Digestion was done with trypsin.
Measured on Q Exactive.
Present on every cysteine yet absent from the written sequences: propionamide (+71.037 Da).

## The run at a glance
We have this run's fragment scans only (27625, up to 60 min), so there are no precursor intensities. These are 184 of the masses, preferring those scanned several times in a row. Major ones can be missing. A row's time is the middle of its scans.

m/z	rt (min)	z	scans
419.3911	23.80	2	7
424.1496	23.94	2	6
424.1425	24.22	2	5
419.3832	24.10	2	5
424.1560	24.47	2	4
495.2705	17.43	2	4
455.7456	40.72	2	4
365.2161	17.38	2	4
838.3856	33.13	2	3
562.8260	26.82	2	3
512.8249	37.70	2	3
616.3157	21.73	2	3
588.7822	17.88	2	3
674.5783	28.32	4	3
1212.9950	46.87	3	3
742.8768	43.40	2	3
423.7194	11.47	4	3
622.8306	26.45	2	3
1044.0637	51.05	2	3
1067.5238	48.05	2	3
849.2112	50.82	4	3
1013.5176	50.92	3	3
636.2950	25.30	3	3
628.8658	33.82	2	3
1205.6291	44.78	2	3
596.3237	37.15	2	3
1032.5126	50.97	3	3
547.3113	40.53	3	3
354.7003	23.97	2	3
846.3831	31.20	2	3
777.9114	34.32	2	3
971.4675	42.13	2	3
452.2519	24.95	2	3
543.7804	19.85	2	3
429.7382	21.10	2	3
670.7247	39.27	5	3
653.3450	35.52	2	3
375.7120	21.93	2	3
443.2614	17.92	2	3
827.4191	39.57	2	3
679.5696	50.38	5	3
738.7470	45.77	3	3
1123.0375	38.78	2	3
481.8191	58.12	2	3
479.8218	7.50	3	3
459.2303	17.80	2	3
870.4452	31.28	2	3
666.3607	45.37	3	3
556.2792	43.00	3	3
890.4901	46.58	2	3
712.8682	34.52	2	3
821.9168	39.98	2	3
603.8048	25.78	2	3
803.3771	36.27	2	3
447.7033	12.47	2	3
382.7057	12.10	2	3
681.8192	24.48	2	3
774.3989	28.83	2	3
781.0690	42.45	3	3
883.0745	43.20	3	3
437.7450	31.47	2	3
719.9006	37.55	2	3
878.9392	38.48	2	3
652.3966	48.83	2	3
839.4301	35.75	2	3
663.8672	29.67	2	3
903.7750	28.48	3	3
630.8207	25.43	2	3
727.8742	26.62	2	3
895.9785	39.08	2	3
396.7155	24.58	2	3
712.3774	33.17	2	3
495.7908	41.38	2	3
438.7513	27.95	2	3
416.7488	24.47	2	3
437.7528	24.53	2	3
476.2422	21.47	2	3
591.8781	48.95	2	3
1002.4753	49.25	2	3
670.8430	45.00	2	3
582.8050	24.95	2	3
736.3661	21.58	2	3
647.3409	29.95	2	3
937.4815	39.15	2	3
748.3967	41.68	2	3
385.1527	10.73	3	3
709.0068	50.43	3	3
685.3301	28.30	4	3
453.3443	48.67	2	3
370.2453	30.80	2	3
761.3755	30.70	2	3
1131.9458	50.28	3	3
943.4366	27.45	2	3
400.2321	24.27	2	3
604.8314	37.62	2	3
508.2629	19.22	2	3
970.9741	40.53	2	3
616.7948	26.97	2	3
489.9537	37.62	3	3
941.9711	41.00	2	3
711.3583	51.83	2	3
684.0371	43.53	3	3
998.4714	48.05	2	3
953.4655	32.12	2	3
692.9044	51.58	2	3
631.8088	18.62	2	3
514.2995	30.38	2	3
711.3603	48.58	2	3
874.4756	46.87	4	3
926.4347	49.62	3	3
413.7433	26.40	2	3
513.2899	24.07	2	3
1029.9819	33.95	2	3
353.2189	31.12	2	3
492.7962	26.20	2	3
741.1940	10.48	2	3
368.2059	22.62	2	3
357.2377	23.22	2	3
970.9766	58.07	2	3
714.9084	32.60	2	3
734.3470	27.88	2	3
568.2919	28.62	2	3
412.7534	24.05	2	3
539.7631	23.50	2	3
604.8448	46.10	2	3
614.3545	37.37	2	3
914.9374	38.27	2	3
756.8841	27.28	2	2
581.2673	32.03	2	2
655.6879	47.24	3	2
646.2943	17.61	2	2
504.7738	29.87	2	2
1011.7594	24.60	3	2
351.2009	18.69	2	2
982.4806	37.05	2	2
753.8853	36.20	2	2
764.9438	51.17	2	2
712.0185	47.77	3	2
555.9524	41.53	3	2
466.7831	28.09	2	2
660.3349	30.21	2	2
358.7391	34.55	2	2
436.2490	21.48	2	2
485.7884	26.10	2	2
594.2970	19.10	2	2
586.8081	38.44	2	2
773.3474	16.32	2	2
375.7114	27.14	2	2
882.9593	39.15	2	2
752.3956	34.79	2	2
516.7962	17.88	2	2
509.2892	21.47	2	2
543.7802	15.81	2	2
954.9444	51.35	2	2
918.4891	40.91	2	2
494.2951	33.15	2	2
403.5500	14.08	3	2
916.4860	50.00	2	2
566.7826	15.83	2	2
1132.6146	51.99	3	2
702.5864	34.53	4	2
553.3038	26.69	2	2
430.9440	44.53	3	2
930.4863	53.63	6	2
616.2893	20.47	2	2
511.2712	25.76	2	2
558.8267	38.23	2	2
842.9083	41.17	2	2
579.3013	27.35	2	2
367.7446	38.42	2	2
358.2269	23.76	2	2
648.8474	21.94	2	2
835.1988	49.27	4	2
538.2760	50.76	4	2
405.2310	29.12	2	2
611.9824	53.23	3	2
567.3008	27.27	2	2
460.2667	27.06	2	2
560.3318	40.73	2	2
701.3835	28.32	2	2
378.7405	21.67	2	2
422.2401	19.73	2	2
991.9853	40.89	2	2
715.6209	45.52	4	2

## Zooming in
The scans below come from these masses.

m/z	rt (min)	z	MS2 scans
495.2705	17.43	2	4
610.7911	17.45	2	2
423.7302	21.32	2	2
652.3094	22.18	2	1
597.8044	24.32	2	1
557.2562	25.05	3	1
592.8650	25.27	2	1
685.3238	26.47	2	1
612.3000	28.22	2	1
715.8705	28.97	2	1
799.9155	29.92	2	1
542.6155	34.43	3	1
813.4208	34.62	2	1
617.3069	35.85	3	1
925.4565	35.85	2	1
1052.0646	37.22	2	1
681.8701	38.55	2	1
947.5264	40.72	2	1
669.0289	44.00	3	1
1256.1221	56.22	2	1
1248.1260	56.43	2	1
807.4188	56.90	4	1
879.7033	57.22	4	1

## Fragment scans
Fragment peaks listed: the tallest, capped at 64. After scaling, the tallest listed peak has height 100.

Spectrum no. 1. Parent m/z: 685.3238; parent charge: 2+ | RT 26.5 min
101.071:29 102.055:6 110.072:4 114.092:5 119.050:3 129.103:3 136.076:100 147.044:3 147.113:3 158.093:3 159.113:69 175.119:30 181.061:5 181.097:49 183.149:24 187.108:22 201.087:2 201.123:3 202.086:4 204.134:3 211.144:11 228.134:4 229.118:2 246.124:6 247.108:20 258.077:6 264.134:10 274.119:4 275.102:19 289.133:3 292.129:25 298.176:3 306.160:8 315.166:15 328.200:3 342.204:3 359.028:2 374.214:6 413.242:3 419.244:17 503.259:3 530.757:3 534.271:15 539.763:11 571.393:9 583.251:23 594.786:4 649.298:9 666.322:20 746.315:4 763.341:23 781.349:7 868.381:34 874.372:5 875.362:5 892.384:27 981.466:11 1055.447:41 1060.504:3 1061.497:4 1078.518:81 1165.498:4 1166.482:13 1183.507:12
Best match: YQPLSDYEAQR
Assignment confidence: 99%
Marked peaks:
101.071 29 Imm-Q
102.055 6 Imm-E
110.072 4 ?
114.092 5 ?
119.050 3 ?
129.103 3 ?
136.076 100 Imm-Y
147.044 3 ?
147.113 3 ?
158.093 3 y1-17
159.113 69 ?
175.119 30 y1
181.061 5 ?
181.097 49 ?
183.149 24 PL-28 internal
187.108 22 ?
201.087 2 EA internal
201.123 3 LS internal
202.086 4 ?
204.134 3 ?
211.144 11 PL internal
228.134 4 ?
229.118 2 ?
246.124 6 ?
247.108 20 ?
258.077 6 ?
264.134 10 a2
274.119 4 b2-18
275.102 19 b2-17
289.133 3 ?
292.129 25 b2
298.176 3 PLS internal
306.160 8 ?
315.166 15 ?
328.200 3 ?
342.204 3 ?
359.028 2 ?
374.214 6 y3
413.242 3 ?
419.244 17 ?
503.259 3 y4
530.757 3 y9-18^2
534.271 15 ?
539.763 11 y9^2
571.393 9 ?
583.251 23 ?
594.786 4 y10-18^2
649.298 9 y5-17
666.322 20 y5
746.315 4 ?
763.341 23 y6-18
781.349 7 y6
868.381 34 y7
874.372 5 ?
875.362 5 ?
892.384 27 ?
981.466 11 y8
1055.447 41 ?
1060.504 3 y9-18
1061.497 4 y9-17
1078.518 81 y9
1165.498 4 ?
1166.482 13 ?
1183.507 12 ?

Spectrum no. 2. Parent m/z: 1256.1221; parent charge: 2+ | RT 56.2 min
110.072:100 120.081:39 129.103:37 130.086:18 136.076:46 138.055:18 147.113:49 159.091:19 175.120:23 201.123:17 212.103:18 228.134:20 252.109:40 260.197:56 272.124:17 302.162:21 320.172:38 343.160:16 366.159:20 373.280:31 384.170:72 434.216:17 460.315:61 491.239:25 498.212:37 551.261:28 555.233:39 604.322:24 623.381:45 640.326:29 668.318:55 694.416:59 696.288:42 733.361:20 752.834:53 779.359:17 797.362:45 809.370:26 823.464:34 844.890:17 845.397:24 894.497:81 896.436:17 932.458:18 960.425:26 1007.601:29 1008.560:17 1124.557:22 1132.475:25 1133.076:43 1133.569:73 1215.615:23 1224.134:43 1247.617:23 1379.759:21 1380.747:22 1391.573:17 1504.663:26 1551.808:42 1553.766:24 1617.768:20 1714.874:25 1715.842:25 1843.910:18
Best match: M[Oxidation]VHNGIEYGDMQLIAEAYSLLK
Assignment confidence: 99%
Marked peaks:
110.072 100 Imm-H
120.081 39 ?
129.103 37 y1-18
130.086 18 y1-17
136.076 46 Imm-Y
138.055 18 ?
147.113 49 y1
159.091 19 ?
175.120 23 ?
201.123 17 SL internal
212.103 18 ?
228.134 20 ?
252.109 40 HN internal
260.197 56 y2
272.124 17 AEA internal
302.162 21 ?
320.172 38 b3-64
343.160 16 ?
366.159 20 b3-18
373.280 31 y3
384.170 72 b3
434.216 17 b4-64
460.315 61 y4
491.239 25 b5-64
498.212 37 b4
551.261 28 ?
555.233 39 b5
604.322 24 b6-64
623.381 45 y5
640.326 29 a6
668.318 55 b6
694.416 59 y6
696.288 42 b12^2
733.361 20 b7-64
752.834 53 b13^2
779.359 17 b7-18
797.362 45 b7
809.370 26 b14^2
823.464 34 y7
844.890 17 b15^2
845.397 24 b15^2 M+1
894.497 81 y8
896.436 17 ?
932.458 18 ?
960.425 26 b8
1007.601 29 ?
1008.560 17 ?
1124.557 22 y20-17^2
1132.475 25 b10
1133.076 43 y20^2
1133.569 73 y20^2 M+1
1215.615 23 ?
1224.134 43 ?
1247.617 23 precursor-17^2
1379.759 21 y12
1380.747 22 ?
1391.573 17 b12
1504.663 26 b13
1551.808 42 y14
1553.766 24 ?
1617.768 20 b14
1714.874 25 y15
1715.842 25 ?
1843.910 18 y16

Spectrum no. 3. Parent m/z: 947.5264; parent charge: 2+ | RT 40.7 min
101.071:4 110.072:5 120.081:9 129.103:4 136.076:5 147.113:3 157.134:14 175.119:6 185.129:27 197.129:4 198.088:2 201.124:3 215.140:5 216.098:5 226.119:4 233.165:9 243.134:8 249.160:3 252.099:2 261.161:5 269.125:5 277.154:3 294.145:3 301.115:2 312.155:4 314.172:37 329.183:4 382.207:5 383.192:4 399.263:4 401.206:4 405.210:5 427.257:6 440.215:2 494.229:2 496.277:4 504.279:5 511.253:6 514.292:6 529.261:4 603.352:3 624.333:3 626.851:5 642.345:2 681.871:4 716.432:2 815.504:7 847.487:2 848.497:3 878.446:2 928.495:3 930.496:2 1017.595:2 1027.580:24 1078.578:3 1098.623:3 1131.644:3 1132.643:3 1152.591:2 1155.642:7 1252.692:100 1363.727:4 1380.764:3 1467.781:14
Best match: AIEISQPGAPDVLVVTER
Assignment confidence: 90%
Marked peaks:
101.071 4 Imm-Q
110.072 5 ?
120.081 9 ?
129.103 4 ?
136.076 5 ?
147.113 3 ?
157.134 14 a2
175.119 6 y1
185.129 27 b2
197.129 4 ?
198.088 2 SQ-18 internal
201.124 3 IS internal
215.140 5 IE-28 internal
216.098 5 SQ internal
226.119 4 QP internal
233.165 9 ?
243.134 8 IE internal
249.160 3 ?
252.099 2 ?
261.161 5 ?
269.125 5 ?
277.154 3 ?
294.145 3 ?
301.115 2 ?
312.155 4 PDV internal
314.172 37 b3
329.183 4 ISQ internal
382.207 5 ?
383.192 4 APDV internal
399.263 4 a4
401.206 4 ?
405.210 5 y3
427.257 6 b4
440.215 2 ?
494.229 2 ?
496.277 4 b5-18
504.279 5 y4
511.253 6 ?
514.292 6 b5
529.261 4 ?
603.352 3 y5
624.333 3 b6-18
626.851 5 y12^2
642.345 2 b6
681.871 4 y13-18^2
716.432 2 y6
815.504 7 y7
847.487 2 ?
848.497 3 ?
878.446 2 ?
928.495 3 ?
930.496 2 ?
1017.595 2 ?
1027.580 24 y9
1078.578 3 ?
1098.623 3 y10
1131.644 3 ?
1132.643 3 ?
1152.591 2 ?
1155.642 7 y11
1252.692 100 y12
1363.727 4 y13-17
1380.764 3 y13
1467.781 14 y14

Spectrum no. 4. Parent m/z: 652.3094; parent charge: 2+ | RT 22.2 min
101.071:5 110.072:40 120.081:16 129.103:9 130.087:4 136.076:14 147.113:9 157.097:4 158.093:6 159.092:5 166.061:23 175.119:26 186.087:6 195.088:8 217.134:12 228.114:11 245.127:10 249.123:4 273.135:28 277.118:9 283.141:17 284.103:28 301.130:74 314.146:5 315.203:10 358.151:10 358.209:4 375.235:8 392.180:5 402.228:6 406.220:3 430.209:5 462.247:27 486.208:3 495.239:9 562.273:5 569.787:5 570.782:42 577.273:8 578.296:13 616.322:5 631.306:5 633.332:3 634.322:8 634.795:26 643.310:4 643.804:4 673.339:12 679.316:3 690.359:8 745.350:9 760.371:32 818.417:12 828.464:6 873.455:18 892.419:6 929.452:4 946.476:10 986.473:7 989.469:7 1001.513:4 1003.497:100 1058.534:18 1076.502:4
Best match: YHGQQIDTWR
Assignment confidence: 90%
Marked peaks:
101.071 5 Imm-Q
110.072 40 Imm-H
120.081 16 ?
129.103 9 ?
130.087 4 ?
136.076 14 Imm-Y
147.113 9 ?
157.097 4 ?
158.093 6 y1-17
159.092 5 Imm-W
166.061 23 ?
175.119 26 y1
186.087 6 GQ internal
195.088 8 HG internal
217.134 12 ?
228.114 11 ?
245.127 10 ?
249.123 4 ?
273.135 28 a2
277.118 9 ?
283.141 17 ?
284.103 28 ?
301.130 74 b2
314.146 5 GQQ internal
315.203 10 ?
358.151 10 b3
358.209 4 ?
375.235 8 ?
392.180 5 ?
402.228 6 ?
406.220 3 ?
430.209 5 ?
462.247 27 y3
486.208 3 b4
495.239 9 ?
562.273 5 y9-17^2
569.787 5 ?
570.782 42 y9^2
577.273 8 y4
578.296 13 ?
616.322 5 ?
631.306 5 ?
633.332 3 ?
634.322 8 ?
634.795 26 ?
643.310 4 precursor-18^2
643.804 4 precursor-17^2
673.339 12 ?
679.316 3 ?
690.359 8 y5
745.350 9 ?
760.371 32 ?
818.417 12 y6
828.464 6 ?
873.455 18 ?
892.419 6 ?
929.452 4 y7-17
946.476 10 y7
986.473 7 y8-17
989.469 7 ?
1001.513 4 ?
1003.497 100 y8
1058.534 18 ?
1076.502 4 ?

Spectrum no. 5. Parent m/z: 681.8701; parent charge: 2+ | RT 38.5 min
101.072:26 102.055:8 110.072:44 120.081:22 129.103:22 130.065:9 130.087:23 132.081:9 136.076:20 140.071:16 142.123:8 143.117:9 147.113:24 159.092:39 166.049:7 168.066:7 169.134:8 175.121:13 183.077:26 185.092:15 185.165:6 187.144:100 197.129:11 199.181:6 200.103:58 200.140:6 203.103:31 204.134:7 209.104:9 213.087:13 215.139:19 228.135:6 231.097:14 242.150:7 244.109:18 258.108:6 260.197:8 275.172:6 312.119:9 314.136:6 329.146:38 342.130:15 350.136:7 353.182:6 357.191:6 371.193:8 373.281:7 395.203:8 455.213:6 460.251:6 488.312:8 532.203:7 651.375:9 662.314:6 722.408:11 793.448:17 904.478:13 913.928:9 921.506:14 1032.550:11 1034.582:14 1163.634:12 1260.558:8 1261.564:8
Best match: AQEIQAAYDLIK
Assignment confidence: 99%
Marked peaks:
101.072 26 Imm-Q
102.055 8 Imm-E
110.072 44 ?
120.081 22 ?
129.103 22 y1-18
130.065 9 ?
130.087 23 y1-17
132.081 9 ?
136.076 20 Imm-Y
140.071 16 ?
142.123 8 ?
143.117 9 ?
147.113 24 y1
159.092 39 ?
166.049 7 ?
168.066 7 ?
169.134 8 ?
175.121 13 ?
183.077 26 b2-17
185.092 15 ?
185.165 6 ?
187.144 100 ?
197.129 11 ?
199.181 6 ?
200.103 58 b2
200.140 6 ?
203.103 31 ?
204.134 7 ?
209.104 9 ?
213.087 13 ?
215.139 19 ?
228.135 6 ?
231.097 14 ?
242.150 7 ?
244.109 18 ?
258.108 6 ?
260.197 8 y2
275.172 6 ?
312.119 9 b3-17
314.136 6 ?
329.146 38 b3
342.130 15 ?
350.136 7 AYD internal
353.182 6 QEI-18 internal
357.191 6 ?
371.193 8 QEI internal
373.281 7 y3
395.203 8 ?
455.213 6 ?
460.251 6 ?
488.312 8 y4
532.203 7 ?
651.375 9 y5
662.314 6 ?
722.408 11 y6
793.448 17 y7
904.478 13 y8-17
913.928 9 ?
921.506 14 y8
1032.550 11 ?
1034.582 14 y9
1163.634 12 y10
1260.558 8 ?
1261.564 8 ?

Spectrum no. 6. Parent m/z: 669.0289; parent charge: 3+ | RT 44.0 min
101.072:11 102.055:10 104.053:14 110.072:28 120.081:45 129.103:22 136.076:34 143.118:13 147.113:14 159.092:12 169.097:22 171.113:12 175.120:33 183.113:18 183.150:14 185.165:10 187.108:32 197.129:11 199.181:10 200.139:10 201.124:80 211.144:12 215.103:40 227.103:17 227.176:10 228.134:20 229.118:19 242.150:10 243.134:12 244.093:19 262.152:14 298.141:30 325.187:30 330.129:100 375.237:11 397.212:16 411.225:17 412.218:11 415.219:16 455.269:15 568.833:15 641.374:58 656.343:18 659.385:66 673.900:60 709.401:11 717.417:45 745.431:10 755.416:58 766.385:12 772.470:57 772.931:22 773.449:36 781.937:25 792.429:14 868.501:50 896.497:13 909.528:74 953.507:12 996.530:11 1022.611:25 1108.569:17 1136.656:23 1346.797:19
Best match: VDDIESPLNLHLGQVISR
Assignment confidence: 99%
Marked peaks:
101.072 11 Imm-Q
102.055 10 Imm-E
104.053 14 ?
110.072 28 Imm-H
120.081 45 ?
129.103 22 ?
136.076 34 ?
143.118 13 LG-28 internal
147.113 14 ?
159.092 12 ?
169.097 22 ?
171.113 12 LG internal
175.120 33 y1
183.113 18 IS-18 internal
183.150 14 PL-28 internal
185.165 10 ?
187.108 32 a2
197.129 11 ?
199.181 10 ?
200.139 10 LN-28 internal
201.124 80 IS internal
211.144 12 PL internal
215.103 40 b2
227.103 17 ?
227.176 10 ?
228.134 20 LN internal
229.118 19 DI internal
242.150 10 ?
243.134 12 IE internal
244.093 19 ?
262.152 14 y2
298.141 30 ?
325.187 30 PLN internal
330.129 100 b3
375.237 11 y3
397.212 16 ?
411.225 17 ?
412.218 11 SPLN internal
415.219 16 ?
455.269 15 y8^2
568.833 15 y10^2
641.374 58 y6-18
656.343 18 ?
659.385 66 y6
673.900 60 y12^2
709.401 11 ?
717.417 45 y13^2
745.431 10 ?
755.416 58 ?
766.385 12 b14^2
772.470 57 y7
772.931 22 y14-18^2
773.449 36 ?
781.937 25 y14^2
792.429 14 ?
868.501 50 ?
896.497 13 ?
909.528 74 y8
953.507 12 y17^2
996.530 11 ?
1022.611 25 y9
1108.569 17 ?
1136.656 23 y10
1346.797 19 y12

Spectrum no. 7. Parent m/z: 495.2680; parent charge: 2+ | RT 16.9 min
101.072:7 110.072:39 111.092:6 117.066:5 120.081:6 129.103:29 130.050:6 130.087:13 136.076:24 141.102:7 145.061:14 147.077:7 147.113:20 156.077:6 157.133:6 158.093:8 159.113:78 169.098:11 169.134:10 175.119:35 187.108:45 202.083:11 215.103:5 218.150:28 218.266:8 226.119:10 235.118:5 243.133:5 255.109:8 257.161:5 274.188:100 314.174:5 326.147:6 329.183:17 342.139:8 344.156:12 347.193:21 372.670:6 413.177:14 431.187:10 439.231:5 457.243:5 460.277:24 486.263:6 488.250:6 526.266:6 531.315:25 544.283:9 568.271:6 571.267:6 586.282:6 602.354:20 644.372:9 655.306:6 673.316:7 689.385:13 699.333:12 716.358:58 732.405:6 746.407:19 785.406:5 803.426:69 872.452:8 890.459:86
Best match: VSGGSAALEAK
Assignment confidence: 99%
Marked peaks:
101.072 7 ?
110.072 39 ?
111.092 6 ?
117.066 5 SG-28 internal
120.081 6 ?
129.103 29 y1-18
130.050 6 ?
130.087 13 y1-17
136.076 24 ?
141.102 7 ?
145.061 14 SG internal
147.077 7 ?
147.113 20 y1
156.077 6 ?
157.133 6 ?
158.093 8 ?
159.113 78 a2
169.098 11 b2-18
169.134 10 ?
175.119 35 ?
187.108 45 b2
202.083 11 SGG internal
215.103 5 ?
218.150 28 y2
218.266 8 ?
226.119 10 b3-18
235.118 5 ?
243.133 5 LE internal
255.109 8 ?
257.161 5 ?
274.188 100 ?
314.174 5 ALE internal
326.147 6 ?
329.183 17 y3-18
342.139 8 ?
344.156 12 ?
347.193 21 y3
372.670 6 ?
413.177 14 ?
431.187 10 ?
439.231 5 ?
457.243 5 ?
460.277 24 y4
486.263 6 precursor-18^2
488.250 6 ?
526.266 6 ?
531.315 25 y5
544.283 9 ?
568.271 6 ?
571.267 6 ?
586.282 6 ?
602.354 20 y6
644.372 9 ?
655.306 6 ?
673.316 7 ?
689.385 13 y7
699.333 12 ?
716.358 58 ?
732.405 6 ?
746.407 19 y8
785.406 5 ?
803.426 69 y9
872.452 8 y10-18
890.459 86 y10

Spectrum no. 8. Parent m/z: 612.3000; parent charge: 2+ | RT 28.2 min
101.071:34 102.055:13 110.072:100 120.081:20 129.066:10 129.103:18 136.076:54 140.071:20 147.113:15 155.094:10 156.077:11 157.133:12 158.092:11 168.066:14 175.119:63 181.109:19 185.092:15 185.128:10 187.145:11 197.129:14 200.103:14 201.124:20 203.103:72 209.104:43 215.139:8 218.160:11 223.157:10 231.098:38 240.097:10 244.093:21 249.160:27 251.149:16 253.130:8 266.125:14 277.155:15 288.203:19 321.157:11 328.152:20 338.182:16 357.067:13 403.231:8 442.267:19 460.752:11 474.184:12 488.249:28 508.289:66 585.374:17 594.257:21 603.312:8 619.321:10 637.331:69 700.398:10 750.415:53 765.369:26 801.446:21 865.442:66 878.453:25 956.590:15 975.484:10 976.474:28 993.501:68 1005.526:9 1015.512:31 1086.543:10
Best match: TEQDIEGLYR
Assignment confidence: 99%
Marked peaks:
101.071 34 Imm-Q
102.055 13 Imm-E
110.072 100 ?
120.081 20 ?
129.066 10 ?
129.103 18 ?
136.076 54 Imm-Y
140.071 20 ?
147.113 15 ?
155.094 10 ?
156.077 11 ?
157.133 12 ?
158.092 11 y1-17
168.066 14 ?
175.119 63 y1
181.109 19 ?
185.092 15 ?
185.128 10 ?
187.145 11 ?
197.129 14 ?
200.103 14 ?
201.124 20 ?
203.103 72 a2
209.104 43 ?
215.139 8 ?
218.160 11 ?
223.157 10 ?
231.098 38 b2
240.097 10 ?
244.093 21 QD internal
249.160 27 LY-28 internal
251.149 16 ?
253.130 8 ?
266.125 14 ?
277.155 15 LY internal
288.203 19 ?
321.157 11 y2-17
328.152 20 ?
338.182 16 y2
357.067 13 ?
403.231 8 ?
442.267 19 ?
460.752 11 ?
474.184 12 b4
488.249 28 y8-18^2
508.289 66 y4
585.374 17 ?
594.257 21 ?
603.312 8 ?
619.321 10 y5-18
637.331 69 y5
700.398 10 ?
750.415 53 y6
765.369 26 ?
801.446 21 ?
865.442 66 y7
878.453 25 ?
956.590 15 ?
975.484 10 y8-18
976.474 28 y8-17
993.501 68 y8
1005.526 9 ?
1015.512 31 ?
1086.543 10 ?
Likely interfering peptide: HAHLAAWFDR, charge 2, m/z 612.31; its peaks: b2 209.104, y6 765.369, y7 878.453, y8 1015.512, y9 1086.543

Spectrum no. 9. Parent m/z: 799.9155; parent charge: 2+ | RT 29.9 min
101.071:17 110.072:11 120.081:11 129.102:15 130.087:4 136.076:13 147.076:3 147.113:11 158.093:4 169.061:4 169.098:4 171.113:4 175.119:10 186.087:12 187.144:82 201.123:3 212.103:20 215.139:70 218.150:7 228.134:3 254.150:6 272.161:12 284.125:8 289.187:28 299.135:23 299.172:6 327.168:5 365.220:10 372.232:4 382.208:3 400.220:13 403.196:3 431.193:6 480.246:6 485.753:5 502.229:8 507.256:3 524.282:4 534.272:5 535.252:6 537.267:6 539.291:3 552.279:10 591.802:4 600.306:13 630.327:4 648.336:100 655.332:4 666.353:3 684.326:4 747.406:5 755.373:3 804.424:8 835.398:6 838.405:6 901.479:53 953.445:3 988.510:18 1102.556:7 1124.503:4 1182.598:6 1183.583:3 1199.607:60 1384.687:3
Best match: TLGQPNSPGVPADFAK
Assignment confidence: 99%
Marked peaks:
101.071 17 Imm-Q
110.072 11 ?
120.081 11 Imm-F
129.102 15 y1-18
130.087 4 y1-17
136.076 13 ?
147.076 3 ?
147.113 11 y1
158.093 4 GQ-28 internal
169.061 4 ?
169.098 4 PA internal
171.113 4 LG internal
175.119 10 ?
186.087 12 GQ internal
187.144 82 a2
201.123 3 y2-17
212.103 20 PN internal
215.139 70 b2
218.150 7 y2
228.134 3 ?
254.150 6 b3-18
272.161 12 b3
284.125 8 PAD internal
289.187 28 ?
299.135 23 PNS internal
299.172 6 LGQ internal
327.168 5 ?
365.220 10 y3
372.232 4 ?
382.208 3 b4-18
400.220 13 b4
403.196 3 ?
431.193 6 PADF internal
480.246 6 y4
485.753 5 y10-18^2
502.229 8 PADFA internal
507.256 3 ?
524.282 4 ?
534.272 5 ?
535.252 6 ?
537.267 6 PGVPAD internal
539.291 3 ?
552.279 10 PNSPGV internal
591.802 4 ?
600.306 13 y12^2
630.327 4 y6-18
648.336 100 y6
655.332 4 y13-18^2
666.353 3 ?
684.326 4 ?
747.406 5 y7
755.373 3 ?
804.424 8 y8
835.398 6 b9-17
838.405 6 ?
901.479 53 y9
953.445 3 ?
988.510 18 y10
1102.556 7 y11
1124.503 4 ?
1182.598 6 ?
1183.583 3 ?
1199.607 60 y12
1384.687 3 y14

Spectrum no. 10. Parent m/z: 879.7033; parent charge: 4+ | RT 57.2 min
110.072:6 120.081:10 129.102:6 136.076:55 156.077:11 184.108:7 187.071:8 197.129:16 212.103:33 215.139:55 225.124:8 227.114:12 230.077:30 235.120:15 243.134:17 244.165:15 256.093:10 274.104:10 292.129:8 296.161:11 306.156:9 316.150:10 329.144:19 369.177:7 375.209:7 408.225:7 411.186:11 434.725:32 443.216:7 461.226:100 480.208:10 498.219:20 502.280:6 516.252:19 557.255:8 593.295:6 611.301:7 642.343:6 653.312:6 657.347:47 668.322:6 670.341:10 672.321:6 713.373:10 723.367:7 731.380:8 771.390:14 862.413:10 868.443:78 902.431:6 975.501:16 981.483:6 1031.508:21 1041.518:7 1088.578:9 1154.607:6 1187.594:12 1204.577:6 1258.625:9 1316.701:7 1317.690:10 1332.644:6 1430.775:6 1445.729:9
Best match: EIADSIGAYLFVDMAHVAGLIAAGVYPNPVPHAH
Assignment confidence: 90%
Marked peaks:
110.072 6 Imm-H
120.081 10 Imm-F
129.102 6 ?
136.076 55 Imm-Y
156.077 11 y1
184.108 7 PN-28 internal
187.071 8 AD internal
197.129 16 PV internal
212.103 33 PN internal
215.139 55 a2
225.124 8 b2-18
227.114 12 y2
230.077 30 ?
235.120 15 PH internal
243.134 17 b2
244.165 15 ?
256.093 10 ADS-18 internal
274.104 10 ADS internal
292.129 8 GAY internal
296.161 11 b3-18
306.156 9 PHA internal
316.150 10 DSI internal
329.144 19 ?
369.177 7 ?
375.209 7 ?
408.225 7 PNPV internal
411.186 11 b4-18
434.725 32 y8^2
443.216 7 y4-18
461.226 100 y4
480.208 10 ?
498.219 20 b5-18
502.280 6 PVPHA internal
516.252 19 y9^2
557.255 8 ?
593.295 6 ?
611.301 7 b6-18
642.343 6 ?
653.312 6 ?
657.347 47 y6
668.322 6 b7-18
670.341 10 ?
672.321 6 ?
713.373 10 y14-17^2
723.367 7 ?
731.380 8 ?
771.390 14 y7
862.413 10 ?
868.443 78 y8
902.431 6 b9-18
975.501 16 ?
981.483 6 ?
1031.508 21 y9
1041.518 7 ?
1088.578 9 ?
1154.607 6 ?
1187.594 12 y11
1204.577 6 ?
1258.625 9 y12
1316.701 7 ?
1317.690 10 ?
1332.644 6 ?
1430.775 6 ?
1445.729 9 ?

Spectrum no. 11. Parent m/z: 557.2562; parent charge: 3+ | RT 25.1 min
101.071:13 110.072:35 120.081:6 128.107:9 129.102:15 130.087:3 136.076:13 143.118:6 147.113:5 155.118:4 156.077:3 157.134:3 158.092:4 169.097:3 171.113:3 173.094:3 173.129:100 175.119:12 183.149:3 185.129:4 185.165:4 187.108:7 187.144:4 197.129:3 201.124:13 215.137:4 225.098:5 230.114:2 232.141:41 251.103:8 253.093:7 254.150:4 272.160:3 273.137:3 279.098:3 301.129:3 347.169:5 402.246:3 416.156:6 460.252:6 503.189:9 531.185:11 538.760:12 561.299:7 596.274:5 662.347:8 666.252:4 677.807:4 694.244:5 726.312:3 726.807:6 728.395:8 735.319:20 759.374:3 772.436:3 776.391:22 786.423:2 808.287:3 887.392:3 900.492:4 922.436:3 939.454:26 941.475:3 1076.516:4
Best match: TVDYDHYNTTLDGR
Assignment confidence: 99%
Marked peaks:
101.071 13 ?
110.072 35 Imm-H
120.081 6 ?
128.107 9 ?
129.102 15 ?
130.087 3 ?
136.076 13 Imm-Y
143.118 6 ?
147.113 5 ?
155.118 4 ?
156.077 3 ?
157.134 3 ?
158.092 4 y1-17
169.097 3 ?
171.113 3 ?
173.094 3 ?
173.129 100 a2
175.119 12 y1
183.149 3 ?
185.129 4 ?
185.165 4 ?
187.108 7 ?
187.144 4 ?
197.129 3 ?
201.124 13 b2
215.137 4 ?
225.098 5 DH-28 internal
230.114 2 ?
232.141 41 y2
251.103 8 DY-28 internal
253.093 7 DH internal
254.150 4 ?
272.160 3 ?
273.137 3 HY-28 internal
279.098 3 DY internal
301.129 3 HY internal
347.169 5 y3
402.246 3 ?
416.156 6 YDH internal
460.252 6 y4
503.189 9 ?
531.185 11 DYDH internal
538.760 12 y9^2
561.299 7 y5
596.274 5 y10^2
662.347 8 y6
666.252 4 ?
677.807 4 y11^2
694.244 5 ?
726.312 3 y12-18^2
726.807 6 y12-17^2
728.395 8 ?
735.319 20 y12^2
759.374 3 ?
772.436 3 ?
776.391 22 y7
786.423 2 ?
808.287 3 ?
887.392 3 ?
900.492 4 ?
922.436 3 y8-17
939.454 26 y8
941.475 3 ?
1076.516 4 y9

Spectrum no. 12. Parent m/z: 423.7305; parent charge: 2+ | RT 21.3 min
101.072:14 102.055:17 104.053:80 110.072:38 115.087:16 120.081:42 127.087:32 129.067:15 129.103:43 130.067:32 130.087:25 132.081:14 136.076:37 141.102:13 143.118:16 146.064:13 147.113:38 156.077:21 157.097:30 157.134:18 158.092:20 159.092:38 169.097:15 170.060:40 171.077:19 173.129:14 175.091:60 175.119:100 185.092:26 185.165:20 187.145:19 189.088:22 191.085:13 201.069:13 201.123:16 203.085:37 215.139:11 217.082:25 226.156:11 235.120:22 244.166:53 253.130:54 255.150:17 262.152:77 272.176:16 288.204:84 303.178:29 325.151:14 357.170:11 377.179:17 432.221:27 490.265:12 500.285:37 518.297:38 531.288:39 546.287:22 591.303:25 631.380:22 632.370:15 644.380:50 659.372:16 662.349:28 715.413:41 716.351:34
Best match: MALVEQR
Assignment confidence: 98%
Marked peaks:
101.072 14 Imm-Q
102.055 17 Imm-E
104.053 80 Imm-M
110.072 38 ?
115.087 16 ?
120.081 42 ?
127.087 32 ?
129.067 15 ?
129.103 43 ?
130.067 32 ?
130.087 25 ?
132.081 14 ?
136.076 37 ?
141.102 13 ?
143.118 16 ?
146.064 13 ?
147.113 38 ?
156.077 21 ?
157.097 30 ?
157.134 18 ?
158.092 20 y1-17
159.092 38 ?
169.097 15 ?
170.060 40 ?
171.077 19 ?
173.129 14 ?
175.091 60 a2
175.119 100 y1
185.092 26 ?
185.165 20 ?
187.145 19 ?
189.088 22 ?
191.085 13 ?
201.069 13 ?
201.123 16 ?
203.085 37 b2
215.139 11 ?
217.082 25 ?
226.156 11 ?
235.120 22 ?
244.166 53 ?
253.130 54 ?
255.150 17 ?
262.152 77 ?
272.176 16 ?
288.204 84 ?
303.178 29 y2
325.151 14 ?
357.170 11 ?
377.179 17 ?
432.221 27 y3
490.265 12 ?
500.285 37 ?
518.297 38 ?
531.288 39 y4
546.287 22 ?
591.303 25 ?
631.380 22 ?
632.370 15 ?
644.380 50 y5
659.372 16 ?
662.349 28 ?
715.413 41 y6
716.351 34 ?

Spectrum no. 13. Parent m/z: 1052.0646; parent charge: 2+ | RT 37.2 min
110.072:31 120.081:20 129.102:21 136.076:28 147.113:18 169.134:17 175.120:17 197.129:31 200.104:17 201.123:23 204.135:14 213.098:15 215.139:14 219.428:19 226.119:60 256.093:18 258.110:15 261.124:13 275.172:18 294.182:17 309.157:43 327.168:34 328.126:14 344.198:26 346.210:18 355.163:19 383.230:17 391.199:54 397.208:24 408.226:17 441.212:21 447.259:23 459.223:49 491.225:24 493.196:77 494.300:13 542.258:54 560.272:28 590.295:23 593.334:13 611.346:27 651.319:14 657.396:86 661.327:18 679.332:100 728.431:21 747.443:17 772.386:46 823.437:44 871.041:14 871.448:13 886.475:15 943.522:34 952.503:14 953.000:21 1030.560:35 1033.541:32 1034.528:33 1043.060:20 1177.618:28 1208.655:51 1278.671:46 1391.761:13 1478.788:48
Best match: QAPQTVSLTFSGSAAPITAAGK
Assignment confidence: 99%
Marked peaks:
110.072 31 ?
120.081 20 Imm-F
129.102 21 y1-18
136.076 28 ?
147.113 18 y1
169.134 17 ?
175.120 17 ?
197.129 31 ?
200.104 17 b2
201.123 23 ?
204.135 14 y2
213.098 15 ?
215.139 14 ?
219.428 19 ?
226.119 60 ?
256.093 18 ?
258.110 15 ?
261.124 13 ?
275.172 18 y3
294.182 17 ?
309.157 43 PQT-18 internal
327.168 34 PQT internal
328.126 14 ?
344.198 26 ?
346.210 18 y4
355.163 19 ?
383.230 17 APIT internal
391.199 54 ?
397.208 24 ?
408.226 17 ?
441.212 21 ?
447.259 23 y5
459.223 49 ?
491.225 24 ?
493.196 77 ?
494.300 13 ?
542.258 54 ?
560.272 28 ?
590.295 23 ?
593.334 13 ?
611.346 27 ?
651.319 14 ?
657.396 86 y7
661.327 18 ?
679.332 100 ?
728.431 21 y8
747.443 17 ?
772.386 46 ?
823.437 44 ?
871.041 14 ?
871.448 13 ?
886.475 15 ?
943.522 34 y11
952.503 14 y20^2
953.000 21 y20^2 M+1
1030.560 35 y12
1033.541 32 ?
1034.528 33 ?
1043.060 20 precursor-18^2
1177.618 28 y13
1208.655 51 ?
1278.671 46 y14
1391.761 13 y15
1478.788 48 y16

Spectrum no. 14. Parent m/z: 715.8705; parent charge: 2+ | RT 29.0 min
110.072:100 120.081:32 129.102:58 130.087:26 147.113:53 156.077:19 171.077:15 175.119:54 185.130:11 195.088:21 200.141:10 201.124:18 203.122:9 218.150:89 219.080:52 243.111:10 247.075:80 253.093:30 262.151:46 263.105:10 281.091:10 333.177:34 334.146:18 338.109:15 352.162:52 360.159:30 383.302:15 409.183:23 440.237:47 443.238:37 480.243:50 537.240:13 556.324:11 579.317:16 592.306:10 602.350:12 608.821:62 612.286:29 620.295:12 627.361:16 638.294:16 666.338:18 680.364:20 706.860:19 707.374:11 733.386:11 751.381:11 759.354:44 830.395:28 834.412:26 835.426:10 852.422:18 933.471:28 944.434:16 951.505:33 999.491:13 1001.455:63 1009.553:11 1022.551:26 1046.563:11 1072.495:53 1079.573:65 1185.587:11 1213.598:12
Best match: VDHGAGTLTVFDAK
Assignment confidence: 99%
Marked peaks:
110.072 100 Imm-H
120.081 32 Imm-F
129.102 58 y1-18
130.087 26 y1-17
147.113 53 y1
156.077 19 ?
171.077 15 ?
175.119 54 ?
185.130 11 ?
195.088 21 HG internal
200.141 10 y2-18
201.124 18 y2-17
203.122 9 ?
218.150 89 y2
219.080 52 ?
243.111 10 ?
247.075 80 ?
253.093 30 DH internal
262.151 46 ?
263.105 10 FD internal
281.091 10 ?
333.177 34 y3
334.146 18 b3-18
338.109 15 ?
352.162 52 b3
360.159 30 ?
383.302 15 ?
409.183 23 b4
440.237 47 ?
443.238 37 ?
480.243 50 y4
537.240 13 b6
556.324 11 ?
579.317 16 y5
592.306 10 ?
602.350 12 ?
608.821 62 y12^2
612.286 29 ?
620.295 12 ?
627.361 16 ?
638.294 16 b7
666.338 18 y13^2
680.364 20 y6
706.860 19 precursor-18^2
707.374 11 ?
733.386 11 ?
751.381 11 b8
759.354 44 ?
830.395 28 ?
834.412 26 b9-18
835.426 10 ?
852.422 18 b9
933.471 28 b10-18
944.434 16 ?
951.505 33 b10
999.491 13 ?
1001.455 63 ?
1009.553 11 ?
1022.551 26 y10
1046.563 11 ?
1072.495 53 ?
1079.573 65 y11
1185.587 11 a12
1213.598 12 b12

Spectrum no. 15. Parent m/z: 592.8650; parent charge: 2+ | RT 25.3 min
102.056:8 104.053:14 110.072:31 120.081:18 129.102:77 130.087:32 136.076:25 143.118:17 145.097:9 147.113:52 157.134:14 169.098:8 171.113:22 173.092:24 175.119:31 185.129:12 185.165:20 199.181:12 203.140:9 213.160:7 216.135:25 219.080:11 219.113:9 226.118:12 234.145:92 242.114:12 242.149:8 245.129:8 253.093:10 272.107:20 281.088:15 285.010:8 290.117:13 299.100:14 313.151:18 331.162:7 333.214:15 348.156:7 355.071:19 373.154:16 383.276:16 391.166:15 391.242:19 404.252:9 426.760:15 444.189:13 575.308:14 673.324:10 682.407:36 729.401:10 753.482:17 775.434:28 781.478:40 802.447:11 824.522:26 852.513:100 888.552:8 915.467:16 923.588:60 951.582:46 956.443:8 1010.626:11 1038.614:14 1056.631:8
Best match: LLRPAMVAVSK
Assignment confidence: 99%
Marked peaks:
102.056 8 ?
104.053 14 Imm-M
110.072 31 ?
120.081 18 ?
129.102 77 y1-18
130.087 32 y1-17
136.076 25 ?
143.118 17 VA-28 internal
145.097 9 ?
147.113 52 y1
157.134 14 ?
169.098 8 PA internal
171.113 22 VA internal
173.092 24 ?
175.119 31 ?
185.129 12 ?
185.165 20 ?
199.181 12 a2
203.140 9 ?
213.160 7 ?
216.135 25 y2-18
219.080 11 ?
219.113 9 ?
226.118 12 ?
234.145 92 y2
242.114 12 ?
242.149 8 ?
245.129 8 ?
253.093 10 ?
272.107 20 ?
281.088 15 ?
285.010 8 ?
290.117 13 ?
299.100 14 ?
313.151 18 ?
331.162 7 ?
333.214 15 y3
348.156 7 ?
355.071 19 ?
373.154 16 ?
383.276 16 b3
391.166 15 ?
391.242 19 b7^2
404.252 9 y4
426.760 15 b8^2
444.189 13 ?
575.308 14 ?
673.324 10 ?
682.407 36 b6
729.401 10 ?
753.482 17 a7
775.434 28 ?
781.478 40 b7
802.447 11 y8
824.522 26 a8
852.513 100 b8
888.552 8 ?
915.467 16 ?
923.588 60 a9
951.582 46 b9
956.443 8 ?
1010.626 11 a10
1038.614 14 b10
1056.631 8 ?

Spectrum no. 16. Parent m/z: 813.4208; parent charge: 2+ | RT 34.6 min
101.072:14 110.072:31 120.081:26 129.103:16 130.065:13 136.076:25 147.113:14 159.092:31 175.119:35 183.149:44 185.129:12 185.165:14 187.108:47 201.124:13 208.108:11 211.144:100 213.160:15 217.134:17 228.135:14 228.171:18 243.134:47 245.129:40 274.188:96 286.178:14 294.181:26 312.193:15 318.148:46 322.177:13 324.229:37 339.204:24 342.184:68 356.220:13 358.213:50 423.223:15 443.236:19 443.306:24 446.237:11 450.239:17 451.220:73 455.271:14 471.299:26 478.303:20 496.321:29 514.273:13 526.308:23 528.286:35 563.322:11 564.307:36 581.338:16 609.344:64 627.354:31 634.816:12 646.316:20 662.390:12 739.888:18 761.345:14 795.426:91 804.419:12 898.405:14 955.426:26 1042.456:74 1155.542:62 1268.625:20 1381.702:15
Best match: FPLIISGHDAEGDVR
Assignment confidence: 99%
Marked peaks:
101.072 14 ?
110.072 31 Imm-H
120.081 26 Imm-F
129.103 16 ?
130.065 13 ?
136.076 25 ?
147.113 14 ?
159.092 31 ?
175.119 35 y1
183.149 44 ?
185.129 12 ?
185.165 14 ?
187.108 47 ?
201.124 13 ?
208.108 11 ?
211.144 100 ?
213.160 15 ?
217.134 17 a2
228.135 14 ?
228.171 18 ?
243.134 47 ?
245.129 40 b2
274.188 96 y2
286.178 14 ?
294.181 26 ?
312.193 15 ?
318.148 46 ?
322.177 13 ?
324.229 37 PLI internal
339.204 24 ?
342.184 68 ?
356.220 13 ?
358.213 50 b3
423.223 15 ?
443.236 19 ?
443.306 24 ?
446.237 11 y4
450.239 17 ?
451.220 73 ?
455.271 14 ?
471.299 26 b4
478.303 20 ?
496.321 29 ?
514.273 13 ?
526.308 23 ?
528.286 35 ?
563.322 11 ?
564.307 36 ?
581.338 16 ?
609.344 64 ?
627.354 31 ?
634.816 12 y12^2
646.316 20 y6
662.390 12 ?
739.888 18 y14^2
761.345 14 y7
795.426 91 ?
804.419 12 precursor-18^2
898.405 14 y8
955.426 26 y9
1042.456 74 y10
1155.542 62 y11
1268.625 20 y12
1381.702 15 y13

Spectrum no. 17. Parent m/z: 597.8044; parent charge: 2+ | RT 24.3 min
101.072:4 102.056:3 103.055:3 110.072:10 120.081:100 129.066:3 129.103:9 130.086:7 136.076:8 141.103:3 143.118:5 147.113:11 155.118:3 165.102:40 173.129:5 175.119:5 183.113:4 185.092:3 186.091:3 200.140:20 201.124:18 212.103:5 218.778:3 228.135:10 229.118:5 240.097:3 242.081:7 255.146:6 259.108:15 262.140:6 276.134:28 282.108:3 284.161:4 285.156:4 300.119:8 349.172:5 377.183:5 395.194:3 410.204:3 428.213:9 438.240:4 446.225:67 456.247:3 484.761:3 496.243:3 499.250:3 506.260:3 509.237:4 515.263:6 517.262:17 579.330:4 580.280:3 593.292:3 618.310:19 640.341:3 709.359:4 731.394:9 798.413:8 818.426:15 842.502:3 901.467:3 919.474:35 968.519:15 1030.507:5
Best match: FQTSLTAPSDK
Assignment confidence: 99%
Marked peaks:
101.072 4 Imm-Q
102.056 3 ?
103.055 3 ?
110.072 10 ?
120.081 100 Imm-F
129.066 3 ?
129.103 9 y1-18
130.086 7 y1-17
136.076 8 ?
141.103 3 ?
143.118 5 ?
147.113 11 y1
155.118 3 ?
165.102 40 ?
173.129 5 SL-28 internal
175.119 5 ?
183.113 4 SL-18 internal
185.092 3 PS internal
186.091 3 ?
200.140 20 ?
201.124 18 SL internal
212.103 5 ?
218.778 3 ?
228.135 10 ?
229.118 5 ?
240.097 3 ?
242.081 7 ?
255.146 6 ?
259.108 15 b2-17
262.140 6 y2
276.134 28 b2
282.108 3 PSD-18 internal
284.161 4 ?
285.156 4 ?
300.119 8 PSD internal
349.172 5 y3
377.183 5 b3
395.194 3 ?
410.204 3 ?
428.213 9 y4-18
438.240 4 ?
446.225 67 y4
456.247 3 ?
484.761 3 ?
496.243 3 ?
499.250 3 y5-18
506.260 3 ?
509.237 4 ?
515.263 6 y10-18^2
517.262 17 y5
579.330 4 ?
580.280 3 ?
593.292 3 ?
618.310 19 y6
640.341 3 ?
709.359 4 ?
731.394 9 y7
798.413 8 ?
818.426 15 y8
842.502 3 ?
901.467 3 y9-18
919.474 35 y9
968.519 15 ?
1030.507 5 y10-17
Likely interfering peptide: NIGISAHIDAGK, charge 2, m/z 598.33; its peaks: b2 228.135, b3 285.156, y6 640.341, y8 798.413, y10 968.519

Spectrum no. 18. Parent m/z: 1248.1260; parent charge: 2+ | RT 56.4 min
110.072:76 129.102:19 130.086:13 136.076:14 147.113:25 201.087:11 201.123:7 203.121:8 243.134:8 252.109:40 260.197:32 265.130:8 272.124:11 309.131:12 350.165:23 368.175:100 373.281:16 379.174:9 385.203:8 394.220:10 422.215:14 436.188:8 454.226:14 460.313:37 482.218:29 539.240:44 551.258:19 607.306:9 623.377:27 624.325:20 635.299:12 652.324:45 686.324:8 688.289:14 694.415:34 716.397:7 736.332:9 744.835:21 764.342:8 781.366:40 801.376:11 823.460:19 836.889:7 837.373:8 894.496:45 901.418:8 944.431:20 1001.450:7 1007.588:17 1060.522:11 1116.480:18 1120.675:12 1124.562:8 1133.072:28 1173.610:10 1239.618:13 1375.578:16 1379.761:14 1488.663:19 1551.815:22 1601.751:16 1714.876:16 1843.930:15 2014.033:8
Relative to scan 2, this peptide measures about 15.99 Da lighter. The peaks in common include scan 2's y6, y7, y8, y12, y14, y15, y16 and y20^2. Shifted by that mass: scan 2's b3 to 368.175, b4 to 482.218, b5 to 539.240, b6 to 652.324, b7 to 781.366.
Best match: MVHNGIEYGDMQLIAEAYSLLK
Assignment confidence: 99%
Marked peaks:
110.072 76 Imm-H
129.102 19 y1-18
130.086 13 y1-17
136.076 14 Imm-Y
147.113 25 y1
201.087 11 AE internal
201.123 7 SL internal
203.121 8 a2
243.134 8 IE internal
252.109 40 HN internal
260.197 32 y2
265.130 8 ?
272.124 11 AEA internal
309.131 12 HNG internal
350.165 23 b3-18
368.175 100 b3
373.281 16 y3
379.174 9 ?
385.203 8 ?
394.220 10 ?
422.215 14 HNGI internal
436.188 8 ?
454.226 14 a4
460.313 37 y4
482.218 29 b4
539.240 44 b5
551.258 19 ?
607.306 9 ?
623.377 27 y5
624.325 20 ?
635.299 12 b6-17
652.324 45 b6
686.324 8 ?
688.289 14 b12^2
694.415 34 y6
716.397 7 ?
736.332 9 ?
744.835 21 b13^2
764.342 8 b7-17
781.366 40 b7
801.376 11 b14^2
823.460 19 y7
836.889 7 b15^2
837.373 8 ?
894.496 45 y8
901.418 8 b16^2
944.431 20 b8
1001.450 7 b9
1007.588 17 y9
1060.522 11 ?
1116.480 18 b10
1120.675 12 ?
1124.562 8 y20-17^2
1133.072 28 y20^2
1173.610 10 ?
1239.618 13 precursor-17^2
1375.578 16 b12
1379.761 14 y12
1488.663 19 b13
1551.815 22 y14
1601.751 16 b14
1714.876 16 y15
1843.930 15 y16
2014.033 8 y18

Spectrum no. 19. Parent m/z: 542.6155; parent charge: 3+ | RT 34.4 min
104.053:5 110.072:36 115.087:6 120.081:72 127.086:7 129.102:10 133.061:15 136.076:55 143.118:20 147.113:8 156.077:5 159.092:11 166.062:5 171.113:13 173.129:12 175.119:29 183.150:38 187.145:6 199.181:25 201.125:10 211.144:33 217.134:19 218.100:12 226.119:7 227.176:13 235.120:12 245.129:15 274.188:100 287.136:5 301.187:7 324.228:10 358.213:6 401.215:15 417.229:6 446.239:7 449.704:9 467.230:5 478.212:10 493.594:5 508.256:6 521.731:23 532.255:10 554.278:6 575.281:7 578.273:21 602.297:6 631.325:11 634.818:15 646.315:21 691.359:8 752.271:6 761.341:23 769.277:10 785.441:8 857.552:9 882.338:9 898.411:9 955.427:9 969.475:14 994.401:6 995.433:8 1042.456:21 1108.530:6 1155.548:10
The same neutral mass as scan 16, at another charge and at about the same time. The peaks in common include scan 16's y4, y6, y7, y8, y9, y10, y11 and y12^2.
Best match: FPLIISGHDAEGDVR
Assignment confidence: 99%
Marked peaks:
104.053 5 ?
110.072 36 Imm-H
115.087 6 ?
120.081 72 Imm-F
127.086 7 ?
129.102 10 ?
133.061 15 ?
136.076 55 ?
143.118 20 ?
147.113 8 ?
156.077 5 ?
159.092 11 ?
166.062 5 ?
171.113 13 ?
173.129 12 IS-28 internal
175.119 29 y1
183.150 38 PL-28 internal
187.145 6 ?
199.181 25 LI-28 internal
201.125 10 IS internal
211.144 33 PL internal
217.134 19 a2
218.100 12 ?
226.119 7 ?
227.176 13 LI internal
235.120 12 ?
245.129 15 b2
274.188 100 y2
287.136 5 ?
301.187 7 ?
324.228 10 PLI internal
358.213 6 b3
401.215 15 ?
417.229 6 ?
446.239 7 y4
449.704 9 y8^2
467.230 5 ?
478.212 10 y9^2
493.594 5 y14^3
508.256 6 ?
521.731 23 y10^2
532.255 10 ?
554.278 6 ?
575.281 7 y5
578.273 21 y11^2
602.297 6 ?
631.325 11 ?
634.818 15 y12^2
646.315 21 y6
691.359 8 y13^2
752.271 6 ?
761.341 23 y7
769.277 10 ?
785.441 8 ?
857.552 9 ?
882.338 9 ?
898.411 9 y8
955.427 9 y9
969.475 14 ?
994.401 6 ?
995.433 8 ?
1042.456 21 y10
1108.530 6 ?
1155.548 10 y11

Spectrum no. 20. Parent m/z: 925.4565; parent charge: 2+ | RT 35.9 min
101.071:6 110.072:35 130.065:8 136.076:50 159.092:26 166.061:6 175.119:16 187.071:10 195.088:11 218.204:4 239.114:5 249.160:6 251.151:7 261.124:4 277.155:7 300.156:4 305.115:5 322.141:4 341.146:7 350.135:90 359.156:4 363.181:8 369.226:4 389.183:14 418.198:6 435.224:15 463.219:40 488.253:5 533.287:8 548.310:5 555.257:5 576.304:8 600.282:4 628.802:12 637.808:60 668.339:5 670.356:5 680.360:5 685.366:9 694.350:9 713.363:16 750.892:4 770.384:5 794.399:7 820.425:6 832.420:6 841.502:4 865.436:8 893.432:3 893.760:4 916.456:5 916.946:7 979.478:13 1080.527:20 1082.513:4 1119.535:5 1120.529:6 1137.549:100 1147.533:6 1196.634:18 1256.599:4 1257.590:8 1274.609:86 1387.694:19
Best match: GEYLIHGTNANFGIGMR
Assignment confidence: 99%
Marked peaks:
101.071 6 ?
110.072 35 Imm-H
130.065 8 ?
136.076 50 Imm-Y
159.092 26 ?
166.061 6 ?
175.119 16 y1
187.071 10 b2
195.088 11 HG internal
218.204 4 ?
239.114 5 ?
249.160 6 YL-28 internal
251.151 7 IH internal
261.124 4 ?
277.155 7 YL internal
300.156 4 ?
305.115 5 ?
322.141 4 a3
341.146 7 ?
350.135 90 b3
359.156 4 ?
363.181 8 y3
369.226 4 ?
389.183 14 ?
418.198 6 ?
435.224 15 a4
463.219 40 b4
488.253 5 ?
533.287 8 y5
548.310 5 a5
555.257 5 ?
576.304 8 b5
600.282 4 ?
628.802 12 y12-18^2
637.808 60 y12^2
668.339 5 ?
670.356 5 ?
680.360 5 y6
685.366 9 a6
694.350 9 y13^2
713.363 16 b6
750.892 4 y14^2
770.384 5 b7
794.399 7 y7
820.425 6 ?
832.420 6 y15^2
841.502 4 ?
865.436 8 y8
893.432 3 ?
893.760 4 ?
916.456 5 precursor-18^2
916.946 7 precursor-17^2
979.478 13 y9
1080.527 20 y10
1082.513 4 ?
1119.535 5 y11-18
1120.529 6 y11-17
1137.549 100 y11
1147.533 6 ?
1196.634 18 ?
1256.599 4 y12-18
1257.590 8 y12-17
1274.609 86 y12
1387.694 19 y13

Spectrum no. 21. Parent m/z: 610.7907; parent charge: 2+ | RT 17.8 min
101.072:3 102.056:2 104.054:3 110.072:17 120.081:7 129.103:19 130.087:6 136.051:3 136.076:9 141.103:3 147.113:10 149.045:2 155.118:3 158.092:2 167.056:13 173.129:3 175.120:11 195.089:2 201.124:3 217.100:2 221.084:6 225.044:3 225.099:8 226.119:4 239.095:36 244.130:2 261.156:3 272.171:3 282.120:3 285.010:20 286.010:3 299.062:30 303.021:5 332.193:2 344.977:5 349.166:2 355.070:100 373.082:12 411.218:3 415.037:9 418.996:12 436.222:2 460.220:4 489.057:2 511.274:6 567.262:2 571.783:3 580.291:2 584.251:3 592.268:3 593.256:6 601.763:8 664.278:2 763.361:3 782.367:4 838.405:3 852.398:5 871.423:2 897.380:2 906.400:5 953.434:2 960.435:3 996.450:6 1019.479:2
Best match: LGMHGTYEANK
Assignment confidence: 80%
Marked peaks:
101.072 3 ?
102.056 2 Imm-E
104.054 3 Imm-M
110.072 17 Imm-H
120.081 7 ?
129.103 19 y1-18
130.087 6 y1-17
136.051 3 ?
136.076 9 Imm-Y
141.103 3 ?
147.113 10 y1
149.045 2 ?
155.118 3 ?
158.092 2 ?
167.056 13 ?
173.129 3 ?
175.120 11 ?
195.089 2 ?
201.124 3 ?
217.100 2 ?
221.084 6 ?
225.044 3 ?
225.099 8 ?
226.119 4 ?
239.095 36 ?
244.130 2 y2-17
261.156 3 y2
272.171 3 ?
282.120 3 ?
285.010 20 ?
286.010 3 ?
299.062 30 ?
303.021 5 ?
332.193 2 y3
344.977 5 ?
349.166 2 ?
355.070 100 ?
373.082 12 ?
411.218 3 ?
415.037 9 ?
418.996 12 ?
436.222 2 ?
460.220 4 y8^2
489.057 2 ?
511.274 6 ?
567.262 2 ?
571.783 3 ?
580.291 2 ?
584.251 3 ?
592.268 3 ?
593.256 6 ?
601.763 8 ?
664.278 2 ?
763.361 3 ?
782.367 4 y7
838.405 3 ?
852.398 5 ?
871.423 2 ?
897.380 2 ?
906.400 5 ?
953.434 2 ?
960.435 3 b9
996.450 6 ?
1019.479 2 ?

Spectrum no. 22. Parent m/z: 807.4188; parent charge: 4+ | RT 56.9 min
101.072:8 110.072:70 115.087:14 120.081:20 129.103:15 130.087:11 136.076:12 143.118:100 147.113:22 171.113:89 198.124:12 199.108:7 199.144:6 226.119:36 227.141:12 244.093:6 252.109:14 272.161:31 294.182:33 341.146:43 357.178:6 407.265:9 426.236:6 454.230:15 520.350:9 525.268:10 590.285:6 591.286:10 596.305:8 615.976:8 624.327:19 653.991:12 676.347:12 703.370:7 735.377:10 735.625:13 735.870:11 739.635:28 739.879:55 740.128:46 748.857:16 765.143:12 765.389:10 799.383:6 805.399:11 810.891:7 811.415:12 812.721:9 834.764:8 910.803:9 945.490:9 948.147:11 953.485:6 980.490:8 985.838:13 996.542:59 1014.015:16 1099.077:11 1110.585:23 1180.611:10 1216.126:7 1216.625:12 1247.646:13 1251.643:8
Best match: GITPQDLAAYGIHDVSEIVHNPSYELLFK
Assignment confidence: 99%
Marked peaks:
101.072 8 Imm-Q
110.072 70 Imm-H
115.087 14 ?
120.081 20 Imm-F
129.103 15 y1-18
130.087 11 y1-17
136.076 12 Imm-Y
143.118 100 a2
147.113 22 y1
171.113 89 b2
198.124 12 PQ-28 internal
199.108 7 TP internal
199.144 6 ?
226.119 36 PQ internal
227.141 12 ?
244.093 6 QD internal
252.109 14 HN internal
272.161 31 b3
294.182 33 y2
341.146 43 PQD internal
357.178 6 QDL internal
407.265 9 y3
426.236 6 ?
454.230 15 PQDL internal
520.350 9 y4
525.268 10 PQDLA internal
590.285 6 PSYEL internal
591.286 10 ?
596.305 8 PQDLAA internal
615.976 8 ?
624.327 19 y10^2
653.991 12 ?
676.347 12 y17^3
703.370 7 PSYELL internal
735.377 10 ?
735.625 13 ?
735.870 11 ?
739.635 28 ?
739.879 55 ?
740.128 46 ?
748.857 16 ?
765.143 12 ?
765.389 10 ?
799.383 6 ?
805.399 11 ?
810.891 7 ?
811.415 12 ?
812.721 9 ?
834.764 8 y22^3
910.803 9 y24^3
945.490 9 y16^2
948.147 11 ?
953.485 6 y25^3
980.490 8 ?
985.838 13 y26^3
996.542 59 y8
1014.015 16 y17^2
1099.077 11 y19^2
1110.585 23 y9
1180.611 10 y20^2
1216.126 7 y21^2
1216.625 12 y21^2 M+1
1247.646 13 y10
1251.643 8 y22^2

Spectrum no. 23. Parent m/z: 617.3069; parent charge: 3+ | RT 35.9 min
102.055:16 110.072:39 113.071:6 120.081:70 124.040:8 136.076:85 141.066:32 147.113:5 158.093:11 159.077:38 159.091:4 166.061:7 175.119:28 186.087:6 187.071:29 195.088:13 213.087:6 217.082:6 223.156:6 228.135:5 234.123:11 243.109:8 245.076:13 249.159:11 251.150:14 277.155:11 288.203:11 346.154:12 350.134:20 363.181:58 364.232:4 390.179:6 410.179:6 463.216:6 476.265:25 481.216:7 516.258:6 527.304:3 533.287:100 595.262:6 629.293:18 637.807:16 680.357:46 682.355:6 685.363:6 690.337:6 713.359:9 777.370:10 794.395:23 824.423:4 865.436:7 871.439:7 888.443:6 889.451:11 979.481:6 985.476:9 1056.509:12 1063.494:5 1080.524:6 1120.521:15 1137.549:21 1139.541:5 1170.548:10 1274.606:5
Same neutral mass as scan 20, in a different charge state and at about the same time. The peaks in common include that scan's y6, y7, y8, y9, y10, y11, y12 and y12^2.
Best match: GEYLIHGTNANFGIGMR
Assignment confidence: 99%
Marked peaks:
102.055 16 Imm-E
110.072 39 Imm-H
113.071 6 ?
120.081 70 Imm-F
124.040 8 ?
136.076 85 Imm-Y
141.066 32 ?
147.113 5 ?
158.093 11 y1-17
159.077 38 a2
159.091 4 ?
166.061 7 ?
175.119 28 y1
186.087 6 NA internal
187.071 29 b2
195.088 13 HG internal
213.087 6 ?
217.082 6 ?
223.156 6 IH-28 internal
228.135 5 GIG internal
234.123 11 ?
243.109 8 ?
245.076 13 ?
249.159 11 YL-28 internal
251.150 14 IH internal
277.155 11 YL internal
288.203 11 ?
346.154 12 y3-17
350.134 20 b3
363.181 58 y3
364.232 4 LIH internal
390.179 6 ANFG internal
410.179 6 HGTN internal
463.216 6 b4
476.265 25 y4
481.216 7 ?
516.258 6 y5-17
527.304 3 ?
533.287 100 y5
595.262 6 ?
629.293 18 y12-17^2
637.807 16 y12^2
680.357 46 y6
682.355 6 ?
685.363 6 a6
690.337 6 ?
713.359 9 b6
777.370 10 y7-17
794.395 23 y7
824.423 4 ?
865.436 7 y8
871.439 7 b8
888.443 6 ?
889.451 11 ?
979.481 6 y9
985.476 9 b9
1056.509 12 b10
1063.494 5 y10-17
1080.524 6 y10
1120.521 15 y11-17
1137.549 21 y11
1139.541 5 ?
1170.548 10 b11
1274.606 5 y12

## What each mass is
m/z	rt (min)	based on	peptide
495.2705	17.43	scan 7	VSGGSAALEAK
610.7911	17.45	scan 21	LGMHGTYEANK (uncertain)
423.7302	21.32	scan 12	MALVEQR
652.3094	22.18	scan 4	YHGQQIDTWR
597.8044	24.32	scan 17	FQTSLTAPSDK
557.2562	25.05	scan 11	TVDYDHYNTTLDGR
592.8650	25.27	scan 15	LLRPAMVAVSK
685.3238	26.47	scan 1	YQPLSDYEAQR
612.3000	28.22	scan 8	TEQDIEGLYR
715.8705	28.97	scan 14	VDHGAGTLTVFDAK
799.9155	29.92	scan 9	TLGQPNSPGVPADFAK
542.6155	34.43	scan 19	FPLIISGHDAEGDVR
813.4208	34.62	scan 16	FPLIISGHDAEGDVR
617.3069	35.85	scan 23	GEYLIHGTNANFGIGMR
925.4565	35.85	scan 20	GEYLIHGTNANFGIGMR
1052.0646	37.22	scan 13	QAPQTVSLTFSGSAAPITAAGK
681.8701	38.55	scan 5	AQEIQAAYDLIK
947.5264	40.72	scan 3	AIEISQPGAPDVLVVTER
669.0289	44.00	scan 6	VDDIESPLNLHLGQVISR
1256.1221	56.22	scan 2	M[Oxidation]VHNGIEYGDMQLIAEAYSLLK
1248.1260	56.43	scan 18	MVHNGIEYGDMQLIAEAYSLLK
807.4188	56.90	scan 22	GITPQDLAAYGIHDVSEIVHNPSYELLFK
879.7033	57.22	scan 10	EIADSIGAYLFVDMAHVAGLIAAGVYPNPVPHAH